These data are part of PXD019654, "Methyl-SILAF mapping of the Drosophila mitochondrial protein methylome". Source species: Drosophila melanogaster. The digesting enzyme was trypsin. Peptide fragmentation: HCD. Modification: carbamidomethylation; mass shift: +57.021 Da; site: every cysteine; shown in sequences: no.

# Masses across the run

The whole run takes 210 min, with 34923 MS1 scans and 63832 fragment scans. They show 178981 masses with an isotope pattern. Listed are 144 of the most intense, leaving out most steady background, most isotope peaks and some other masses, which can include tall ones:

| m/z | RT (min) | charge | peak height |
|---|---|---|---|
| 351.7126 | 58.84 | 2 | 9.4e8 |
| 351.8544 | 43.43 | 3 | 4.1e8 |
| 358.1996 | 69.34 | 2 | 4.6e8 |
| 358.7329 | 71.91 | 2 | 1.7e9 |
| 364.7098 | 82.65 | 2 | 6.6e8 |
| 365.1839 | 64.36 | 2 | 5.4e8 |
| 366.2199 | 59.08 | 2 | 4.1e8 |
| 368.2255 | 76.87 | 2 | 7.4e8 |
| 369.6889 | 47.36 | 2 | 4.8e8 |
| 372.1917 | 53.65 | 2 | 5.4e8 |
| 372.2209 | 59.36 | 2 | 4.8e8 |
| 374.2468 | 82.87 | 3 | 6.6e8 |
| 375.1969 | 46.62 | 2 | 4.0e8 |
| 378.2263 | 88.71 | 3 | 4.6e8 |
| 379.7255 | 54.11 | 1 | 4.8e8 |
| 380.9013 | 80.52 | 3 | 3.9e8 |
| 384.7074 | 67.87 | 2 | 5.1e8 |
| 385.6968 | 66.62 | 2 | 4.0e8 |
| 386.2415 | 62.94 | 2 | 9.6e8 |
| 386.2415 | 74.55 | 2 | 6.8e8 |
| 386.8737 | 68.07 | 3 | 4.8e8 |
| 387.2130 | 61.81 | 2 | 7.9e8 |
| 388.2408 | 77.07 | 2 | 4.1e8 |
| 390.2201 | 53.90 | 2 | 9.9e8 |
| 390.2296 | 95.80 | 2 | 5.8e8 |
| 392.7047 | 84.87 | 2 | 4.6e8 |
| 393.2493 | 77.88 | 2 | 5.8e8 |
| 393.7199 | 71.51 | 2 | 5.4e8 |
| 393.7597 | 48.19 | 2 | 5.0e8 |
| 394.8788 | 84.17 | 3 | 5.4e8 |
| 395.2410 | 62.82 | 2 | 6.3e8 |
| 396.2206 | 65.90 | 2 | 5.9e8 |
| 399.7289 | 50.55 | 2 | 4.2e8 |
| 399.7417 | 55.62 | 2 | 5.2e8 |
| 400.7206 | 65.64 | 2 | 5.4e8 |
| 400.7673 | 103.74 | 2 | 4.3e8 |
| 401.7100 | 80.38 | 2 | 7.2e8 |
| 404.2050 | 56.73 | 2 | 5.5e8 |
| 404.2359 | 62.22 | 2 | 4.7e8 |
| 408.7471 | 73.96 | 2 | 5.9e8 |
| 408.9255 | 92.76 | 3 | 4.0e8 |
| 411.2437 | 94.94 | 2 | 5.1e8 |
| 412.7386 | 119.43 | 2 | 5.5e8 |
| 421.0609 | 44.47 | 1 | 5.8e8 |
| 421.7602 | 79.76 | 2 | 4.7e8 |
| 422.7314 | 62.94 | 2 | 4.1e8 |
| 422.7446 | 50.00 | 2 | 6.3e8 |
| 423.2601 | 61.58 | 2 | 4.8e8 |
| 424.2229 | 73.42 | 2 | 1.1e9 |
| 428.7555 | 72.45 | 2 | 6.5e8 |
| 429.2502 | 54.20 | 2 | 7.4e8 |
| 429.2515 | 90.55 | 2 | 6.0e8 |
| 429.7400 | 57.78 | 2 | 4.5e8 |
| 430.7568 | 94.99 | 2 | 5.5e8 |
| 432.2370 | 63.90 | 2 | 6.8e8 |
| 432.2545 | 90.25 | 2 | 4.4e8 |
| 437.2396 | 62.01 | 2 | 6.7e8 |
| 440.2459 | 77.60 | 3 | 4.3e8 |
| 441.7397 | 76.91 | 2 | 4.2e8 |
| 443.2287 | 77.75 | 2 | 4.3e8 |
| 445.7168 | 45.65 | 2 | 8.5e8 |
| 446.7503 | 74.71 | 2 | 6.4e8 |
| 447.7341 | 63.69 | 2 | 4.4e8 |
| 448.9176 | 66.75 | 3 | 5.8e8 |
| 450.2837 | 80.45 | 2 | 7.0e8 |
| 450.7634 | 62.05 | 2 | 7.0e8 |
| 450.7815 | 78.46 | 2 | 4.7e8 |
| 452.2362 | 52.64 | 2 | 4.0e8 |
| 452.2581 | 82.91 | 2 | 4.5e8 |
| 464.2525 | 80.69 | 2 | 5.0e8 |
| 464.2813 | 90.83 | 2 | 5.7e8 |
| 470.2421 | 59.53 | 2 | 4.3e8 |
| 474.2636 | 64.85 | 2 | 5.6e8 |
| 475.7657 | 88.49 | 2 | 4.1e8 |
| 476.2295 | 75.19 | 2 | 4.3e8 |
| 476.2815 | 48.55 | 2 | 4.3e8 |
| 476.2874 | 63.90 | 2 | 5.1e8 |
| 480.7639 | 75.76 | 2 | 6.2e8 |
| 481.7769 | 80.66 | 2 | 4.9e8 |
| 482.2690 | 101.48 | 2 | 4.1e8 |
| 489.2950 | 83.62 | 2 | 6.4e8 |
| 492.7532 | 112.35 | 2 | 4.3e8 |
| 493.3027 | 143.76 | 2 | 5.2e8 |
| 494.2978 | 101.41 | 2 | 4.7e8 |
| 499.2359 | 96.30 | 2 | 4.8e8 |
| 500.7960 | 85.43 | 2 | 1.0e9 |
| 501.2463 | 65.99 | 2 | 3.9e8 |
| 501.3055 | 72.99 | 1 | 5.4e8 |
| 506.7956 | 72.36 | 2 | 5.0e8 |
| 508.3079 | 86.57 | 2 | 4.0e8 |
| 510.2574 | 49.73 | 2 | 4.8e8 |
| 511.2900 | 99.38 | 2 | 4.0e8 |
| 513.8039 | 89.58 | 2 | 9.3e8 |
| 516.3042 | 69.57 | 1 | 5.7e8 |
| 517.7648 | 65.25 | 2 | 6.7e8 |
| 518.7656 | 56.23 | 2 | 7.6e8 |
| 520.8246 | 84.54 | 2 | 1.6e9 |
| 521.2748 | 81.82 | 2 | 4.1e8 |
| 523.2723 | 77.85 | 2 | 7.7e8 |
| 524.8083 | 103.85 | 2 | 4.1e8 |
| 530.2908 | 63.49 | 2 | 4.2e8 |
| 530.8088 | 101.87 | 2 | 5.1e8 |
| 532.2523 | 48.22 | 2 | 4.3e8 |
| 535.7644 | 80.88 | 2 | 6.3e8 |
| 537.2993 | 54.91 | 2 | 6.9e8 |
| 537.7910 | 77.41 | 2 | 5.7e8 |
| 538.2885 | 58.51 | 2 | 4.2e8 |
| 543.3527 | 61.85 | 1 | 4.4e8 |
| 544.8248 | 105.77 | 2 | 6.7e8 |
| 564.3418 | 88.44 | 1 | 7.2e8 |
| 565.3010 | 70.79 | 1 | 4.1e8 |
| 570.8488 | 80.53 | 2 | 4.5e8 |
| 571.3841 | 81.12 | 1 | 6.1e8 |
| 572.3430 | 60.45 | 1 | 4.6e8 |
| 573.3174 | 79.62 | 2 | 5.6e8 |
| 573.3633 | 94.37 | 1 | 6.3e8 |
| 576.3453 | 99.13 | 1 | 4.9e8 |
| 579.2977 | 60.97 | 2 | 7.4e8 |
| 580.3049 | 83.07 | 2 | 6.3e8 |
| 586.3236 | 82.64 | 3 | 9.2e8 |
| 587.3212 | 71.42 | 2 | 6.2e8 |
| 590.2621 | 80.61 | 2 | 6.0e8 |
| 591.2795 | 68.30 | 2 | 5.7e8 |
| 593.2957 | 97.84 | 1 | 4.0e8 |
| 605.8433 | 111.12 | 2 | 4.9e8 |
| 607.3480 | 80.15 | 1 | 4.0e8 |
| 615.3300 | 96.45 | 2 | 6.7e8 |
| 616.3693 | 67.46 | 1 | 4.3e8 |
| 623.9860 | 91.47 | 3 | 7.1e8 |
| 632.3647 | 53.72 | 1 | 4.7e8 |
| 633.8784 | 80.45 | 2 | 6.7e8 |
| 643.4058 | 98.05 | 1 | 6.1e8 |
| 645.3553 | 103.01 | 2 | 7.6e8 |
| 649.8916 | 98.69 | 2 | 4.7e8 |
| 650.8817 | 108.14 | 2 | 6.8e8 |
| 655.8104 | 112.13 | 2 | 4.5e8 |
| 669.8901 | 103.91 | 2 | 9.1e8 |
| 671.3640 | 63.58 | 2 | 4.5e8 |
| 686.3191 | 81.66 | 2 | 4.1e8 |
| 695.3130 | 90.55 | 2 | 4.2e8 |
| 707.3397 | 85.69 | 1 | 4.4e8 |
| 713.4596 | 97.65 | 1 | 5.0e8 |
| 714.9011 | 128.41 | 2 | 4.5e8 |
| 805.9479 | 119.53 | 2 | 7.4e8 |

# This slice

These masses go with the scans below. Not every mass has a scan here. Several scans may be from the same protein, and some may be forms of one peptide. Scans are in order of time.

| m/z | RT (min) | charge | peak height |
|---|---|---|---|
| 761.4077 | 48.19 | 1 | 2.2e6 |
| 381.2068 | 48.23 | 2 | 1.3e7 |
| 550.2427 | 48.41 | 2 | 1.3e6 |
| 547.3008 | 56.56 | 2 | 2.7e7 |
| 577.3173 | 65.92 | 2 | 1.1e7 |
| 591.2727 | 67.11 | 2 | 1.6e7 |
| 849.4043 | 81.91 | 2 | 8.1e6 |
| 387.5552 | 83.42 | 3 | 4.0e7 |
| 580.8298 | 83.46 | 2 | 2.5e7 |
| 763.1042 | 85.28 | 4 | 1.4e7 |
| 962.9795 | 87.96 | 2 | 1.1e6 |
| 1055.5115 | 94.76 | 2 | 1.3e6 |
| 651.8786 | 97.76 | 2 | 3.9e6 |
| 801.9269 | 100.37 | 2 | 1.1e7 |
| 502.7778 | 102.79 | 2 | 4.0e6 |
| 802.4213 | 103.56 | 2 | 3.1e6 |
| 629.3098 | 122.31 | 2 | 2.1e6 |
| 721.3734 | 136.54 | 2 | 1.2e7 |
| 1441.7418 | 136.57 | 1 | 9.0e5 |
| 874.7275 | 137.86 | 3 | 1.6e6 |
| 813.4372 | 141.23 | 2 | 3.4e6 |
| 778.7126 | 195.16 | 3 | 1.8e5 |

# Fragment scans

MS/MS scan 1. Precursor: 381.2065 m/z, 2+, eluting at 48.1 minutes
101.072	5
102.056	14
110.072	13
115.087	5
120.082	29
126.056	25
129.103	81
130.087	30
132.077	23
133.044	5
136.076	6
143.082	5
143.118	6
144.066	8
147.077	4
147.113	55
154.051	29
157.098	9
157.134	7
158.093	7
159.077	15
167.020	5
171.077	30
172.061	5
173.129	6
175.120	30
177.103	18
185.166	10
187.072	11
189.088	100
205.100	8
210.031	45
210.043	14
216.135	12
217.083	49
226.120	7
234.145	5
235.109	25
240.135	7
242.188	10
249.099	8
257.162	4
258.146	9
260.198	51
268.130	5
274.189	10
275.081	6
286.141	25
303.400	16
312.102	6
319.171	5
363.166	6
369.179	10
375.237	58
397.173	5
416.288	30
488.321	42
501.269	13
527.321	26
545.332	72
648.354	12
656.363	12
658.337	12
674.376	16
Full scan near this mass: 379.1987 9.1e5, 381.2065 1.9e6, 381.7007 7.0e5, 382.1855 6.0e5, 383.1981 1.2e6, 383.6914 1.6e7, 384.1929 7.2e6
Interpreted peaks: 147.113: y1, 260.198: y2, 416.288: y4, 545.332: y5, 674.376: y6, 217.083: b2, 129.103: y1-H2O, 130.087: y1-NH3, 242.188: y2-H2O, 527.321: y5-H2O, 656.363: y6-H2O, 189.088: a2, 268.130: internal EGV-H2O, 286.141: internal EGV, 102.056: immonium E
Suggested sequence: SEEGVLK
Probability: 99%
Protein: RE62456p (Cpr65Ax2, Q8SYH3)

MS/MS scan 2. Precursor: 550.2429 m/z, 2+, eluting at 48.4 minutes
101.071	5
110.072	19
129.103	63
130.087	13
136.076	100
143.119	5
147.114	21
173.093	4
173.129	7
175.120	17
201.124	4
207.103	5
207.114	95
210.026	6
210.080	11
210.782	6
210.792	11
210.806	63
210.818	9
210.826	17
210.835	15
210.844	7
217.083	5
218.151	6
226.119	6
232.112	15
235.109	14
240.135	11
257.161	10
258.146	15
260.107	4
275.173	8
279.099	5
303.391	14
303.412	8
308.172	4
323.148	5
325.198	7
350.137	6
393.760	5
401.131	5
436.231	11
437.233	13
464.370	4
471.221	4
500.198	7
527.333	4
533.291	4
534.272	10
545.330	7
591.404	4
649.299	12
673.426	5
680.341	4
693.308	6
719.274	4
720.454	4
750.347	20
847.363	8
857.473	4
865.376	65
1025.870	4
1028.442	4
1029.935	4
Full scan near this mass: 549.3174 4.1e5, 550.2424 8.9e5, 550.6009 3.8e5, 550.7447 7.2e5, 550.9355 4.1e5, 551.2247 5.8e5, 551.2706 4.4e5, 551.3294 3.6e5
Interpreted peaks: 147.114: y1, 275.173: y2, 534.272: y4, 649.299: y5, 750.347: y6, 865.376: y7, 1028.442: y8, 235.109: b2, 350.137: b3, 129.103: y1-H2O, 130.087: y1-NH3, 257.161: y2-H2O, 258.146: y2-NH3, 847.363: y7-H2O, 207.114: a2, 217.083: internal DT, 232.112: internal CV-CO, 260.107: internal CV, 279.099: internal YD, 101.071: immonium Q, 136.076: immonium Y
Suggested sequence: AYDTDCVQK
Probability: 99%
Protein: Tripeptidyl-peptidase 2 (TppII, Q9V6K1)

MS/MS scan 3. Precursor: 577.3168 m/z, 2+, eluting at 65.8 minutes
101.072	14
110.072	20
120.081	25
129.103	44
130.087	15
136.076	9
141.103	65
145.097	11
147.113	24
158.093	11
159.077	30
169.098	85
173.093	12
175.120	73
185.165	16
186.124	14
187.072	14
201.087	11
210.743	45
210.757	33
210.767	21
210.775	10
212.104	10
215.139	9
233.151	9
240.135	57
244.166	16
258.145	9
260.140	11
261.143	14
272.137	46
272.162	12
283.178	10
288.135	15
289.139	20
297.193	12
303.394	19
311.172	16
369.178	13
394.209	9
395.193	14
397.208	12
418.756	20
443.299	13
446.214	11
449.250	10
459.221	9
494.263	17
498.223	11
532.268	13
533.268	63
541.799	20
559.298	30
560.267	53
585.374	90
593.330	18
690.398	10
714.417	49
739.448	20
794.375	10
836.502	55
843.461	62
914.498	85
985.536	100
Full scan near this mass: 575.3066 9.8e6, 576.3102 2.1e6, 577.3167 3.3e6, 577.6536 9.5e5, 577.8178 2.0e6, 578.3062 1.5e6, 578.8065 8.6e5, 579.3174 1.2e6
Interpreted peaks: 175.120: y1, 585.374: y5, 714.417: y6, 843.461: y7, 914.498: y8, 985.536: y9, 541.799: y10^2, 169.098: b2, 240.135: b3, 311.172: b4, 158.093: y1-NH3, 141.103: a2, 283.178: a4, 173.093: internal AE-CO, 201.087: internal AE, 215.139: internal TI, 369.178: internal PAAE, 498.223: internal PAAEE
Suggested sequence: APAAEEPTIVR
Probability: 99%
Protein: Larval cuticle protein 65Ag1 (Lcp65Ag1, C0HL64)

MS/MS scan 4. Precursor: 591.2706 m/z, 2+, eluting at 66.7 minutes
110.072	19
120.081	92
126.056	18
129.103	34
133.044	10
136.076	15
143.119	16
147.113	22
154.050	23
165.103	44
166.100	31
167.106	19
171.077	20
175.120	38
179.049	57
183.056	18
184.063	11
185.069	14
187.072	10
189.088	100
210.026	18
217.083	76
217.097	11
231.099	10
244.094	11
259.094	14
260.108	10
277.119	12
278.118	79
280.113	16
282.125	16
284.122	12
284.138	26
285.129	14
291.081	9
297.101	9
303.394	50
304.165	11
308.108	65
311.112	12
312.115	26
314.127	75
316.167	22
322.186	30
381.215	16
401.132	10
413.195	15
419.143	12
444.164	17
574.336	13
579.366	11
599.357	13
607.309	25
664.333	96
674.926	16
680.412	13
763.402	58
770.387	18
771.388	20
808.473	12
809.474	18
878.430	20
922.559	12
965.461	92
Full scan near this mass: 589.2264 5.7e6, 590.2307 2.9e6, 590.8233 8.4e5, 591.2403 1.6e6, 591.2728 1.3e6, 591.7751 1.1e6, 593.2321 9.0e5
Interpreted peaks: 147.113: y1, 381.215: y3, 607.309: y5, 664.333: y6, 763.402: y7, 878.430: y8, 965.461: y9, 217.083: b2, 419.143: b4, 129.103: y1-H2O, 401.132: b4-H2O, 189.088: a2, 120.081: immonium F
Suggested sequence: SESDVGPESFK
Probability: 99%
Protein: Larval cuticle protein 65Ag1 (Lcp65Ag1, C0HL64)

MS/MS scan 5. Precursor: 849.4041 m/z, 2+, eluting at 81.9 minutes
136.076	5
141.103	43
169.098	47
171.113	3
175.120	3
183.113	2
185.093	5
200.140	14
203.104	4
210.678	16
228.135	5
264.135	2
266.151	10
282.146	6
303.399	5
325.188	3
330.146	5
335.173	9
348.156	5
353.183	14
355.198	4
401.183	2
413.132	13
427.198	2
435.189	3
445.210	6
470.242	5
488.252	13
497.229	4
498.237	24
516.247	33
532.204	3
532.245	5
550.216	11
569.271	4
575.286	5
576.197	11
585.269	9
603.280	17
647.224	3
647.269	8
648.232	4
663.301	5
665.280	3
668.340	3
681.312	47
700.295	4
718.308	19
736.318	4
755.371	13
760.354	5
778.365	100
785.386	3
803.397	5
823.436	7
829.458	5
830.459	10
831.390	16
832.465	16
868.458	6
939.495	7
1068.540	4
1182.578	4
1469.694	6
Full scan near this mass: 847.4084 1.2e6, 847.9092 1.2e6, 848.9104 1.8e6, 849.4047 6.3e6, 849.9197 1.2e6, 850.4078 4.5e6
Interpreted peaks: 175.120: y1, 569.271: y5, 668.340: y6, 755.371: y7, 868.458: y8, 939.495: y9, 1068.540: y10, 1182.578: y11, 1469.694: y14, 136.076: immonium Y
Suggested sequence: DIGTENEAISVSGSYR
Probability: 90%
Protein: Larval cuticle protein 65Ag1 (Lcp65Ag1, C0HL64)

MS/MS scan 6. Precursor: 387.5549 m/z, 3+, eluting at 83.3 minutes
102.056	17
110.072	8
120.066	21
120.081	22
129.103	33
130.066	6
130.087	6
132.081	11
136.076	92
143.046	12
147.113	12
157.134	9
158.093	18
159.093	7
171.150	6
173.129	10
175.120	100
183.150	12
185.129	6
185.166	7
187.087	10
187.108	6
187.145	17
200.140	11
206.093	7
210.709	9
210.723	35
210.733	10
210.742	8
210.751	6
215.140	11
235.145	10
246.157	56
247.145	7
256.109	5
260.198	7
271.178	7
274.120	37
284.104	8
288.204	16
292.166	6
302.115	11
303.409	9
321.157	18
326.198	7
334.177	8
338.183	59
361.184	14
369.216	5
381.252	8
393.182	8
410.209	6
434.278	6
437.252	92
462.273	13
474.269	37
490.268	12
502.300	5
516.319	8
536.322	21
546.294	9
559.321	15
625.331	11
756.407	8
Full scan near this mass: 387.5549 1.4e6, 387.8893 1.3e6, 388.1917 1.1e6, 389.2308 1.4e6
Interpreted peaks: 175.120: y1, 338.183: y2, 437.252: y3, 536.322: y4, 756.407: y6, 292.166: b2, 462.273: b4, 625.331: b5, 158.093: y1-NH3, 321.157: y2-NH3, 434.278: a4, 334.177: internal LGY, 136.076: immonium Y
Suggested sequence: YKLGYVVYR
Probability: 99%
Protein: NADH dehydrogenase [ubiquinone] 1 alpha subcomplex subunit 3 (NdufA3, Q9W380)

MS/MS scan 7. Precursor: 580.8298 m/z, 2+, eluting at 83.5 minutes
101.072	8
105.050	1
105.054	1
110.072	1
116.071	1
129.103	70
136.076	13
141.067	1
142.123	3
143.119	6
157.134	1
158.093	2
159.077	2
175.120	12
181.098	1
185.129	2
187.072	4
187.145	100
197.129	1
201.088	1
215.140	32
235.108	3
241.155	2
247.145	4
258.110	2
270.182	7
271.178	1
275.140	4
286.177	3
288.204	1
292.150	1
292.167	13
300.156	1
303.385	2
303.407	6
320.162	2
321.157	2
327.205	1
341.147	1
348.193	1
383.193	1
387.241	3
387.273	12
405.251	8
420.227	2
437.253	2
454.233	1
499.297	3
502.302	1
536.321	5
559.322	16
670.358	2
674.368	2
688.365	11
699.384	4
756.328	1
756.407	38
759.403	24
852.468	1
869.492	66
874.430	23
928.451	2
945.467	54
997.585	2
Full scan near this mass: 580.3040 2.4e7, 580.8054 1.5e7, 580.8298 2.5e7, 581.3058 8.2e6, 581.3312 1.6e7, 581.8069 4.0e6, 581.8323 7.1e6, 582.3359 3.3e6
The same neutral mass as scan 6, in a different charge state and at about the same time. Shared peaks include scan 6's b2, y1, y3, y4 and y6.
Interpreted peaks: 175.120: y1, 437.253: y3, 536.321: y4, 699.384: y5, 756.407: y6, 869.492: y7, 997.585: y8, 499.297: y8^2, 292.167: b2, 405.251: b3, 158.093: y1-NH3, 321.157: y2-NH3, 420.227: y3-NH3, 852.468: y7-NH3, 275.140: b2-NH3, 387.241: b3-H2O, 320.162: internal GYV, 136.076: immonium Y
Suggested sequence: YKLGYVVYR
Probability: 99%
Protein: NADH dehydrogenase [ubiquinone] 1 alpha subcomplex subunit 3 (NdufA3, Q9W380)
Probably mixed in: TLADAEGDVLR [z=2] - 215.140: b2, 286.177: b3, 288.204: y2, 387.273: y3, 502.302: y4, 559.322: y5, 688.365: y6, 759.403: y7, 874.430: y8, 945.467: y9

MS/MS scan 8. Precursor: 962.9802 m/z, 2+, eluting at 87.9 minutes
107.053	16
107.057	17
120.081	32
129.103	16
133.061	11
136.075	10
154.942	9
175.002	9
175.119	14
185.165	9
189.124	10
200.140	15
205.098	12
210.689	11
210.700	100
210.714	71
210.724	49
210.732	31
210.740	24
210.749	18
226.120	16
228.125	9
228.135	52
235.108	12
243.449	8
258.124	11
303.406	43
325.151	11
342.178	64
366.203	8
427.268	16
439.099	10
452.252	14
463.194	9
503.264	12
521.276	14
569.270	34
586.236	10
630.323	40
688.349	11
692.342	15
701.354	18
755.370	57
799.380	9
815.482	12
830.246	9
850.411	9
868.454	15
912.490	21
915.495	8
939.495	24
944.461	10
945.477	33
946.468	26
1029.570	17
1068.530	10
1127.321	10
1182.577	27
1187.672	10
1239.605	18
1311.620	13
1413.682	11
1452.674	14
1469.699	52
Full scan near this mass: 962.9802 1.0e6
Against scan 5, the neutral mass is about 227.15 Da heavier. Recurring here: scan 5's y1, y5, y7, y8, y9, y10, y11 and y14.
Interpreted peaks: 175.119: y1, 569.270: y5, 755.370: y7, 868.454: y8, 939.495: y9, 1068.530: y10, 1182.577: y11, 1311.620: y12, 1469.699: y14, 228.135: b2, 1452.674: y14-NH3, 325.151: b3-H2O, 200.140: a2, 136.075: immonium Y
Suggested sequence: LNDIGTENEAISVSGSYR
Probability: 90%
Protein: Larval cuticle protein 65Ag1 (Lcp65Ag1, C0HL64)

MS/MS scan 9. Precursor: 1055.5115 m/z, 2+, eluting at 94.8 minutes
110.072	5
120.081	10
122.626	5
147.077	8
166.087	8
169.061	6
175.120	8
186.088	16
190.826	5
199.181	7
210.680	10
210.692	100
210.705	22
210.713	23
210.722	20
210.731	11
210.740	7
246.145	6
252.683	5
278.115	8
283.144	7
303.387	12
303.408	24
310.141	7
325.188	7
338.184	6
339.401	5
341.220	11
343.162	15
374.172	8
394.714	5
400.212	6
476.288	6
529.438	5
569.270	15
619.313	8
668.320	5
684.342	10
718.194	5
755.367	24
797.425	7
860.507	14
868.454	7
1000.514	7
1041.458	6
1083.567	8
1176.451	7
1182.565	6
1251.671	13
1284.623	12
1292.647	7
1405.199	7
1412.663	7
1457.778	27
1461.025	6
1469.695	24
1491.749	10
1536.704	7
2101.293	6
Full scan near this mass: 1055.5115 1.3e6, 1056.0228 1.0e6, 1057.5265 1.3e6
Against scan 8, this peptide measures about 185.06 Da heavier. Shared peaks include scan 8's y1, y5, y7, y8, y11 and y14.
Interpreted peaks: 175.120: y1, 338.184: y2, 569.270: y5, 755.367: y7, 868.454: y8, 1182.565: y11, 1412.663: y13, 1469.695: y14, 186.088: b2, 169.061: b2-NH3
Suggested sequence: GQLNDIGTENEAISVSGSYR
Probability: 90%
Protein: Larval cuticle protein 65Ag1 (Lcp65Ag1, C0HL64)

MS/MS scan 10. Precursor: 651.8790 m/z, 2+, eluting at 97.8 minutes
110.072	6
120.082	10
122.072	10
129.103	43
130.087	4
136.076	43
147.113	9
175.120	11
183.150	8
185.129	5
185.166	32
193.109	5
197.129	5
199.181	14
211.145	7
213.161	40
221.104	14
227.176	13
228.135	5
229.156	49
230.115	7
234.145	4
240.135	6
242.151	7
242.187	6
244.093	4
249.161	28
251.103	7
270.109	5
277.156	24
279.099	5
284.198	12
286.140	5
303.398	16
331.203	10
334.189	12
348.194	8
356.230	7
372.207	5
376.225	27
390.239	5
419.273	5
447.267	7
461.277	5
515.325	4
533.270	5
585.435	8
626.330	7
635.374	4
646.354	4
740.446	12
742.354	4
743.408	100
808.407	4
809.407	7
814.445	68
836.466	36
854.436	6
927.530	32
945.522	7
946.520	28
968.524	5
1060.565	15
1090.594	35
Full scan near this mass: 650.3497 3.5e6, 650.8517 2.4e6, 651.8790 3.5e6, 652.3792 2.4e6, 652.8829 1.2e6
Interpreted peaks: 175.120: y1, 533.270: y4, 646.354: y5, 743.408: y6, 372.207: y6^2, 814.445: y7, 927.530: y8, 1090.594: y9, 213.161: b2, 376.225: b3, 185.166: a2, 183.150: internal PI-CO, 185.129: internal IA, 211.145: internal PI, 230.115: internal TQ, 249.161: internal LY-CO, 277.156: internal LY, 348.194: internal YIA, 390.239: internal LYI, 461.277: internal LYIA, 136.076: immonium Y
Suggested sequence: VLYIAPITQER
Probability: 99%
Protein: Tripeptidyl-peptidase 2 (TppII, Q9V6K1)

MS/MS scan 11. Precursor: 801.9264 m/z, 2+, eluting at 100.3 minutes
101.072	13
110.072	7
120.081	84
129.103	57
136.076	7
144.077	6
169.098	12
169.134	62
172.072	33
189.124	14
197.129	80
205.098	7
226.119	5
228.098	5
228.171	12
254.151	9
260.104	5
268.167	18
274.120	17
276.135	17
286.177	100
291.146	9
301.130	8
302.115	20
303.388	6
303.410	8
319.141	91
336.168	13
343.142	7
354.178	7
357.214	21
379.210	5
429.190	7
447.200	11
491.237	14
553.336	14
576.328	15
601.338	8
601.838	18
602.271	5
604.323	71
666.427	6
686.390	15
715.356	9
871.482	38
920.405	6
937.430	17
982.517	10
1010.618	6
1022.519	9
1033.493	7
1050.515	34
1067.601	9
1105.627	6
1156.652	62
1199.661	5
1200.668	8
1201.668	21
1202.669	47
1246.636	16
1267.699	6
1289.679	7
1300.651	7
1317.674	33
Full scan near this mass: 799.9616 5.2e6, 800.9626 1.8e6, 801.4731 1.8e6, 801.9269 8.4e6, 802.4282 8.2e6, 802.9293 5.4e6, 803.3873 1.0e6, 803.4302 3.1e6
Interpreted peaks: 189.124: y2, 286.177: y3, 357.214: y4, 553.336: y6, 666.427: y7, 1156.652: y12, 172.072: b2, 319.141: b3, 447.200: b4, 937.430: b9, 1050.515: b10, 1246.636: b12, 1317.674: b13, 268.167: y3-H2O, 301.130: b3-H2O, 302.115: b3-NH3, 429.190: b4-H2O, 920.405: b9-NH3, 1033.493: b10-NH3, 1300.651: b13-NH3, 144.077: a2, 291.146: a3, 1022.519: a10, 1289.679: a13, 169.098: internal AP, 169.134: internal PV-CO, 197.129: internal PV, 205.098: internal GF, 226.119: internal QP, 276.135: internal FQ, 354.178: internal QPQ, 379.210: internal GAHL, 491.237: internal PQGAH, 604.323: internal PQGAHL, 101.072: immonium Q, 110.072: immonium H, 120.081: immonium F
Suggested sequence: NGFQPQGAHLPVAPVA
Probability: 99%
Protein: Larval cuticle protein 65Ag1 (Lcp65Ag1, C0HL64)

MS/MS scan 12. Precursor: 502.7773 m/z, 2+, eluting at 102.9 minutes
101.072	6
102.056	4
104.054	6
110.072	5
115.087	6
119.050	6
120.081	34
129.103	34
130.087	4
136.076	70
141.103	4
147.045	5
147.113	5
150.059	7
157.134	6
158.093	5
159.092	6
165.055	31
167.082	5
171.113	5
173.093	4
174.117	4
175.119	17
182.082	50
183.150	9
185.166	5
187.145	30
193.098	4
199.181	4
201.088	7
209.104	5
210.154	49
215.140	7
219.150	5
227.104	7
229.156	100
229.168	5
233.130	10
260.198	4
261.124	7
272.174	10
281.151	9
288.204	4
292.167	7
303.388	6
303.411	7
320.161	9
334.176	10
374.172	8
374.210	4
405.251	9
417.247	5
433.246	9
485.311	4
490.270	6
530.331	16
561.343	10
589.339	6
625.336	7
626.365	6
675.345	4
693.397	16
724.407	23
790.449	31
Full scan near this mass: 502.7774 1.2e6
Relative to scan 6, the neutral mass is about 156.10 Da lighter. Recurring here: that scan's b2 and b5. Shifted by that mass: scan 6's y2 to 182.082 (y1 here), y3 to 281.151 (y2 here).
Interpreted peaks: 182.082: y1, 281.151: y2, 292.167: b2, 405.251: b3, 625.336: b5, 724.407: b6, 320.161: internal GYV, 334.176: internal LGY, 433.246: internal LGYV, 136.076: immonium Y
Suggested sequence: YKLGYVVY
Probability: 98%
Protein: NADH dehydrogenase [ubiquinone] 1 alpha subcomplex subunit 3 (NdufA3, Q9W380)

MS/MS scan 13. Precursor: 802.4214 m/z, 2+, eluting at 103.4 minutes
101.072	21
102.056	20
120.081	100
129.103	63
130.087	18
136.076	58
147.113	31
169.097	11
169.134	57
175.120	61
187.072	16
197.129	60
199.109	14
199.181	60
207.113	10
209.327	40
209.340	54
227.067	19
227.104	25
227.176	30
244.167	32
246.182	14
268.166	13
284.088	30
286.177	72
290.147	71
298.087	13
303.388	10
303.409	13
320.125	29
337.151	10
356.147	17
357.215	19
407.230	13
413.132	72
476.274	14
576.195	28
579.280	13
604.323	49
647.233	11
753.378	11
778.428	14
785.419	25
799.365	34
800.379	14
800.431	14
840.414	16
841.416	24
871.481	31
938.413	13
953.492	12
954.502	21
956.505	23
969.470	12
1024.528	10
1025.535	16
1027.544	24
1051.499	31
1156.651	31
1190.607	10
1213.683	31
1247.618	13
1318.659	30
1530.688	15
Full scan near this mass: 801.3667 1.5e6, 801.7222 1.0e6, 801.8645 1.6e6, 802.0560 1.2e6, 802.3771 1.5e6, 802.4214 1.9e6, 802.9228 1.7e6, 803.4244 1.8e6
Relative to scan 11, the neutral mass is about 0.99 Da heavier. Recurring here: that scan's y3, y4 and y12. Moved by the same mass: scan 11's b3 to 320.125, b9 to 938.413, b10 to 1051.499, b12 to 1247.618, b13 to 1318.659.
Interpreted peaks: 286.177: y3, 357.215: y4, 1156.651: y12, 320.125: b3, 938.413: b9, 1051.499: b10, 1247.618: b12, 1318.659: b13, 268.166: y3-H2O, 101.072: immonium Q, 120.081: immonium F
Suggested sequence: N[Deamidated]GFQPQGAHLPVAPVA
Probability: 75%
Protein: Larval cuticle protein 65Ag1 (Lcp65Ag1, C0HL64), if the peptide is right

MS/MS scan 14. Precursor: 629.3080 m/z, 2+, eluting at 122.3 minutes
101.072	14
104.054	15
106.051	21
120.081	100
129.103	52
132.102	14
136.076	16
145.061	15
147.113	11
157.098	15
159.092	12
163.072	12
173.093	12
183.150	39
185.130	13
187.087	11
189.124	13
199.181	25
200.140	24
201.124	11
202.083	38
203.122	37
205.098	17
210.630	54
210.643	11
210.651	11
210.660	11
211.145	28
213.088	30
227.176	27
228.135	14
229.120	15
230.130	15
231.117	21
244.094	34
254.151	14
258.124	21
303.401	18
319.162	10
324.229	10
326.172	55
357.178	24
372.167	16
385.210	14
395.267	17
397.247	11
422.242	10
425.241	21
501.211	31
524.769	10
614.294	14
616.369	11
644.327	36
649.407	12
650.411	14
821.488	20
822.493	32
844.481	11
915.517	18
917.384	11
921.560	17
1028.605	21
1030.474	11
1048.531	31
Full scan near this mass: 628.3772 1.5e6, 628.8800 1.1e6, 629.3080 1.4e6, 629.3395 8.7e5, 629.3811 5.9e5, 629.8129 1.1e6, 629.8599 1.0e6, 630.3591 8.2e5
Interpreted peaks: 106.051: y1, 163.072: y2, 319.162: y4, 644.327: y7, 258.124: b2, 372.167: b3, 501.211: b4, 614.294: b5, 145.061: y2-H2O, 202.083: y3-H2O, 230.130: a2, 159.092: immonium W
Suggested sequence: AWNEIPDIVGGS
Probability: 90%
Protein: NADH dehydrogenase [ubiquinone] 1 alpha subcomplex subunit 3 (NdufA3, Q9W380)

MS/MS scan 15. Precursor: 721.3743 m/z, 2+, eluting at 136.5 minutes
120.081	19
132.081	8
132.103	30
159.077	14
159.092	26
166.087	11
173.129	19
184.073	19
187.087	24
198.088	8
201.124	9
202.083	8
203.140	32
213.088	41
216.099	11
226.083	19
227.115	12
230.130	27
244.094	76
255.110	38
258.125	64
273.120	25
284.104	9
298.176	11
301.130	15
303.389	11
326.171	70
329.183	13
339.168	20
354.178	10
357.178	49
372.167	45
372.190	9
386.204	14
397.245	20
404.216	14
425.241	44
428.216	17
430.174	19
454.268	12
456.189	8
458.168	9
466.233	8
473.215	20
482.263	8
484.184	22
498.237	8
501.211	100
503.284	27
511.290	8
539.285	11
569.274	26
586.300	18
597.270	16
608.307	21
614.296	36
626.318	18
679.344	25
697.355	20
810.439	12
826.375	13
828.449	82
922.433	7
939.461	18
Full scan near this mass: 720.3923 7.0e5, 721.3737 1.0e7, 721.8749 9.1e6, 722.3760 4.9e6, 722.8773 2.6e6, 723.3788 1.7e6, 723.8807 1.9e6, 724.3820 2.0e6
Relative to scan 14, the neutral mass is about 184.13 Da heavier. Shared peaks include scan 14's b2, b3, b4 and b5. Moved by the same mass: scan 14's y4 to 503.284 (y6 here), y7 to 828.449 (y9 here).
Interpreted peaks: 132.103: y1, 203.140: y2, 404.216: y5, 503.284: y6, 828.449: y9, 258.125: b2, 372.167: b3, 501.211: b4, 614.296: b5, 826.375: b7, 939.461: b8, 329.183: y4-H2O, 386.204: y5-H2O, 810.439: y9-H2O, 484.184: b4-NH3, 597.270: b5-NH3, 922.433: b8-NH3, 230.130: a2, 473.215: a4, 586.300: a5, 159.077: internal SA, 184.073: internal GGS-H2O, 198.088: internal GSA-H2O, 202.083: internal GGS, 213.088: internal PD, 216.099: internal GSA, 226.083: internal NE-H2O, 244.094: internal NE, 273.120: internal GGSA, 301.130: internal WN, 326.171: internal IPD, 339.168: internal NEI-H2O, 357.178: internal NEI, 425.241: internal PDIV, 430.174: internal WNE, 482.263: internal PDIVG, 539.285: internal PDIVGG, 159.092: immonium W
Suggested sequence: AWNEIPDIVGGSAL
Probability: 99%
Protein: NADH dehydrogenase [ubiquinone] 1 alpha subcomplex subunit 3 (NdufA3, Q9W380)

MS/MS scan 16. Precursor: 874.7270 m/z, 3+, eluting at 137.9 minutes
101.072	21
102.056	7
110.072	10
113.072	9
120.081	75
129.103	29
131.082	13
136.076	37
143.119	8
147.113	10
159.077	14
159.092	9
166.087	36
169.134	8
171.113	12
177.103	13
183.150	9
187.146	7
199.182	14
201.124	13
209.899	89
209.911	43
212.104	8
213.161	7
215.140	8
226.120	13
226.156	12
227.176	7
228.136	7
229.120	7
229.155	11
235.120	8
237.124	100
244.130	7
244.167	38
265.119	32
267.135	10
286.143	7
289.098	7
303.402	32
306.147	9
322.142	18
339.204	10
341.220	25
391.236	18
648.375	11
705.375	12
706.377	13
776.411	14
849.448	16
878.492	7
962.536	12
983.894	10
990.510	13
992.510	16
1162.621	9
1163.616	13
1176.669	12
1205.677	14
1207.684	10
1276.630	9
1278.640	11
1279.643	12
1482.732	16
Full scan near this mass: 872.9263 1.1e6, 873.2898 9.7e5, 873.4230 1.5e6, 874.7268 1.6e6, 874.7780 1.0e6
Interpreted peaks: -
Suggested sequence: no confident match

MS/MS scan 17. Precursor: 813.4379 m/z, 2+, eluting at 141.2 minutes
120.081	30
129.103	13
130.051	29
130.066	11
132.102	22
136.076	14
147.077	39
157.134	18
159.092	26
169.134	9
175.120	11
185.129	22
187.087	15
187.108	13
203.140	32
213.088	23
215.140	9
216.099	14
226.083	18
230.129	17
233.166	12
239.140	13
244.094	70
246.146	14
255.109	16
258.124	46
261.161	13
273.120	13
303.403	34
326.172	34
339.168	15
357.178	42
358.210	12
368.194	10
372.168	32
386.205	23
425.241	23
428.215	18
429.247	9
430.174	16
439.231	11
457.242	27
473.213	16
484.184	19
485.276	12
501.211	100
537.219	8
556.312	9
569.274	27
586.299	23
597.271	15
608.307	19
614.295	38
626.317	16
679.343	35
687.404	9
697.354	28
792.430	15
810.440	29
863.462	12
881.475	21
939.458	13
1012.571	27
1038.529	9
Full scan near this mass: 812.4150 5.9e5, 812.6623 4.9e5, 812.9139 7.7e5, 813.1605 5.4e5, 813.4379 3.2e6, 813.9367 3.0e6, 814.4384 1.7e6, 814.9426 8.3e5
Relative to scan 15, this peptide measures about 184.13 Da heavier. The peaks in common include that scan's b2, b3, b4, b5, b8, y1 and y2. Shifted by that mass: scan 15's y6 to 687.404 (y8 here), y9 to 1012.571 (y11 here).
Interpreted peaks: 132.102: y1, 203.140: y2, 687.404: y8, 1012.571: y11, 258.124: b2, 372.168: b3, 501.211: b4, 614.295: b5, 939.458: b8, 1038.529: b9, 185.129: y2-H2O, 484.184: b4-NH3, 597.271: b5-NH3, 230.129: a2, 473.213: a4, 586.299: a5, 216.099: internal GSA, 273.120: internal GGSA, 326.172: internal IPD, 339.168: internal NEI-H2O, 357.178: internal NEI, 425.241: internal PDIV, 430.174: internal WNE, 159.092: immonium W
Suggested sequence: AWNEIPDIVGGSALAL
Probability: 99%
Protein: NADH dehydrogenase [ubiquinone] 1 alpha subcomplex subunit 3 (NdufA3, Q9W380)

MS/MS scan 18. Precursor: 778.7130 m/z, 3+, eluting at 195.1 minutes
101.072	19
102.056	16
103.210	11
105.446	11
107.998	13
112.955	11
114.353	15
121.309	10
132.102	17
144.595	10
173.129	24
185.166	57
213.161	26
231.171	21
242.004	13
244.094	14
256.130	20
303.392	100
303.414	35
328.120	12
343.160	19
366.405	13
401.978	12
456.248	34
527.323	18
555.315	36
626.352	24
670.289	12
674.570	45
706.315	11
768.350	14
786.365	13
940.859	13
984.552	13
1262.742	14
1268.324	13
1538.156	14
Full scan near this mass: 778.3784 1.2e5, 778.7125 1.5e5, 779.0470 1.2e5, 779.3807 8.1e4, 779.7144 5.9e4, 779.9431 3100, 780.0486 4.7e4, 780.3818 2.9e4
Interpreted peaks: -
Suggested sequence: no peptide assigned

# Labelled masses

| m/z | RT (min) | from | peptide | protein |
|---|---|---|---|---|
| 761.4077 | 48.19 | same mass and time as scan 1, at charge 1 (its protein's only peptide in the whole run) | SEEGVLK | Cpr65Ax2 (rests on one peptide) |
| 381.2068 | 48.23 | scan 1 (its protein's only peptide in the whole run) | SEEGVLK | Cpr65Ax2 (rests on one peptide) |
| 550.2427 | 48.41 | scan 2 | AYDTDCVQK | TppII |
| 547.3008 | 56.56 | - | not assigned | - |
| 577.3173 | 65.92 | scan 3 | APAAEEPTIVR | Lcp65Ag1 |
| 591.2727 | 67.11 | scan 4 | SESDVGPESFK | Lcp65Ag1 |
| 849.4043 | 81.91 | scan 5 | DIGTENEAISVSGSYR | Lcp65Ag1 |
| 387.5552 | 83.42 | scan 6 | YKLGYVVYR | NdufA3 |
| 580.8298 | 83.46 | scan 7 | YKLGYVVYR | NdufA3 |
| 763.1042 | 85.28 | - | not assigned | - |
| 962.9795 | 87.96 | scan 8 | LNDIGTENEAISVSGSYR | Lcp65Ag1 |
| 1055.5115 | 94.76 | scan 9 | GQLNDIGTENEAISVSGSYR | Lcp65Ag1 |
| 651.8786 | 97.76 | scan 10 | VLYIAPITQER | TppII |
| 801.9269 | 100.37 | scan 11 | NGFQPQGAHLPVAPVA | Lcp65Ag1 |
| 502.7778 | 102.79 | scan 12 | YKLGYVVY | NdufA3 |
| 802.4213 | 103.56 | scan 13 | N[Deamidated]GFQPQGAHLPVAPVA (uncertain) | Lcp65Ag1, if the peptide is right |
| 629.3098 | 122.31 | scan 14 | AWNEIPDIVGGS | NdufA3 |
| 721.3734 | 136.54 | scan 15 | AWNEIPDIVGGSAL | NdufA3 |
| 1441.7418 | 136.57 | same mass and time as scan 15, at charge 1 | AWNEIPDIVGGSAL | NdufA3 |
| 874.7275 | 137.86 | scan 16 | not assigned | - |
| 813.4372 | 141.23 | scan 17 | AWNEIPDIVGGSALAL | NdufA3 |
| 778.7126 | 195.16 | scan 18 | not assigned | - |

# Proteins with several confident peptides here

- Scans 2 and 10: 2 peptides of Tripeptidyl-peptidase 2 (TppII, Q9V6K1). These scans cover residues 719-727 and 1062-1072 of its 1441 residues.
- Scans 3, 4, 5, 8, 9 and 11: 6 peptides of Larval cuticle protein 65Ag1 (Lcp65Ag1, C0HL64). These scans cover residues 17-38, 53-72 and 90-105 of its 105 residues. Scan 13 may belong here too.
- Scans 6, 7, 12, 14, 15 and 17: 5 peptides of NADH dehydrogenase [ubiquinone] 1 alpha subcomplex subunit 3 (NdufA3, Q9W380). These scans cover residues 16-31 and 54-62 of its 77 residues.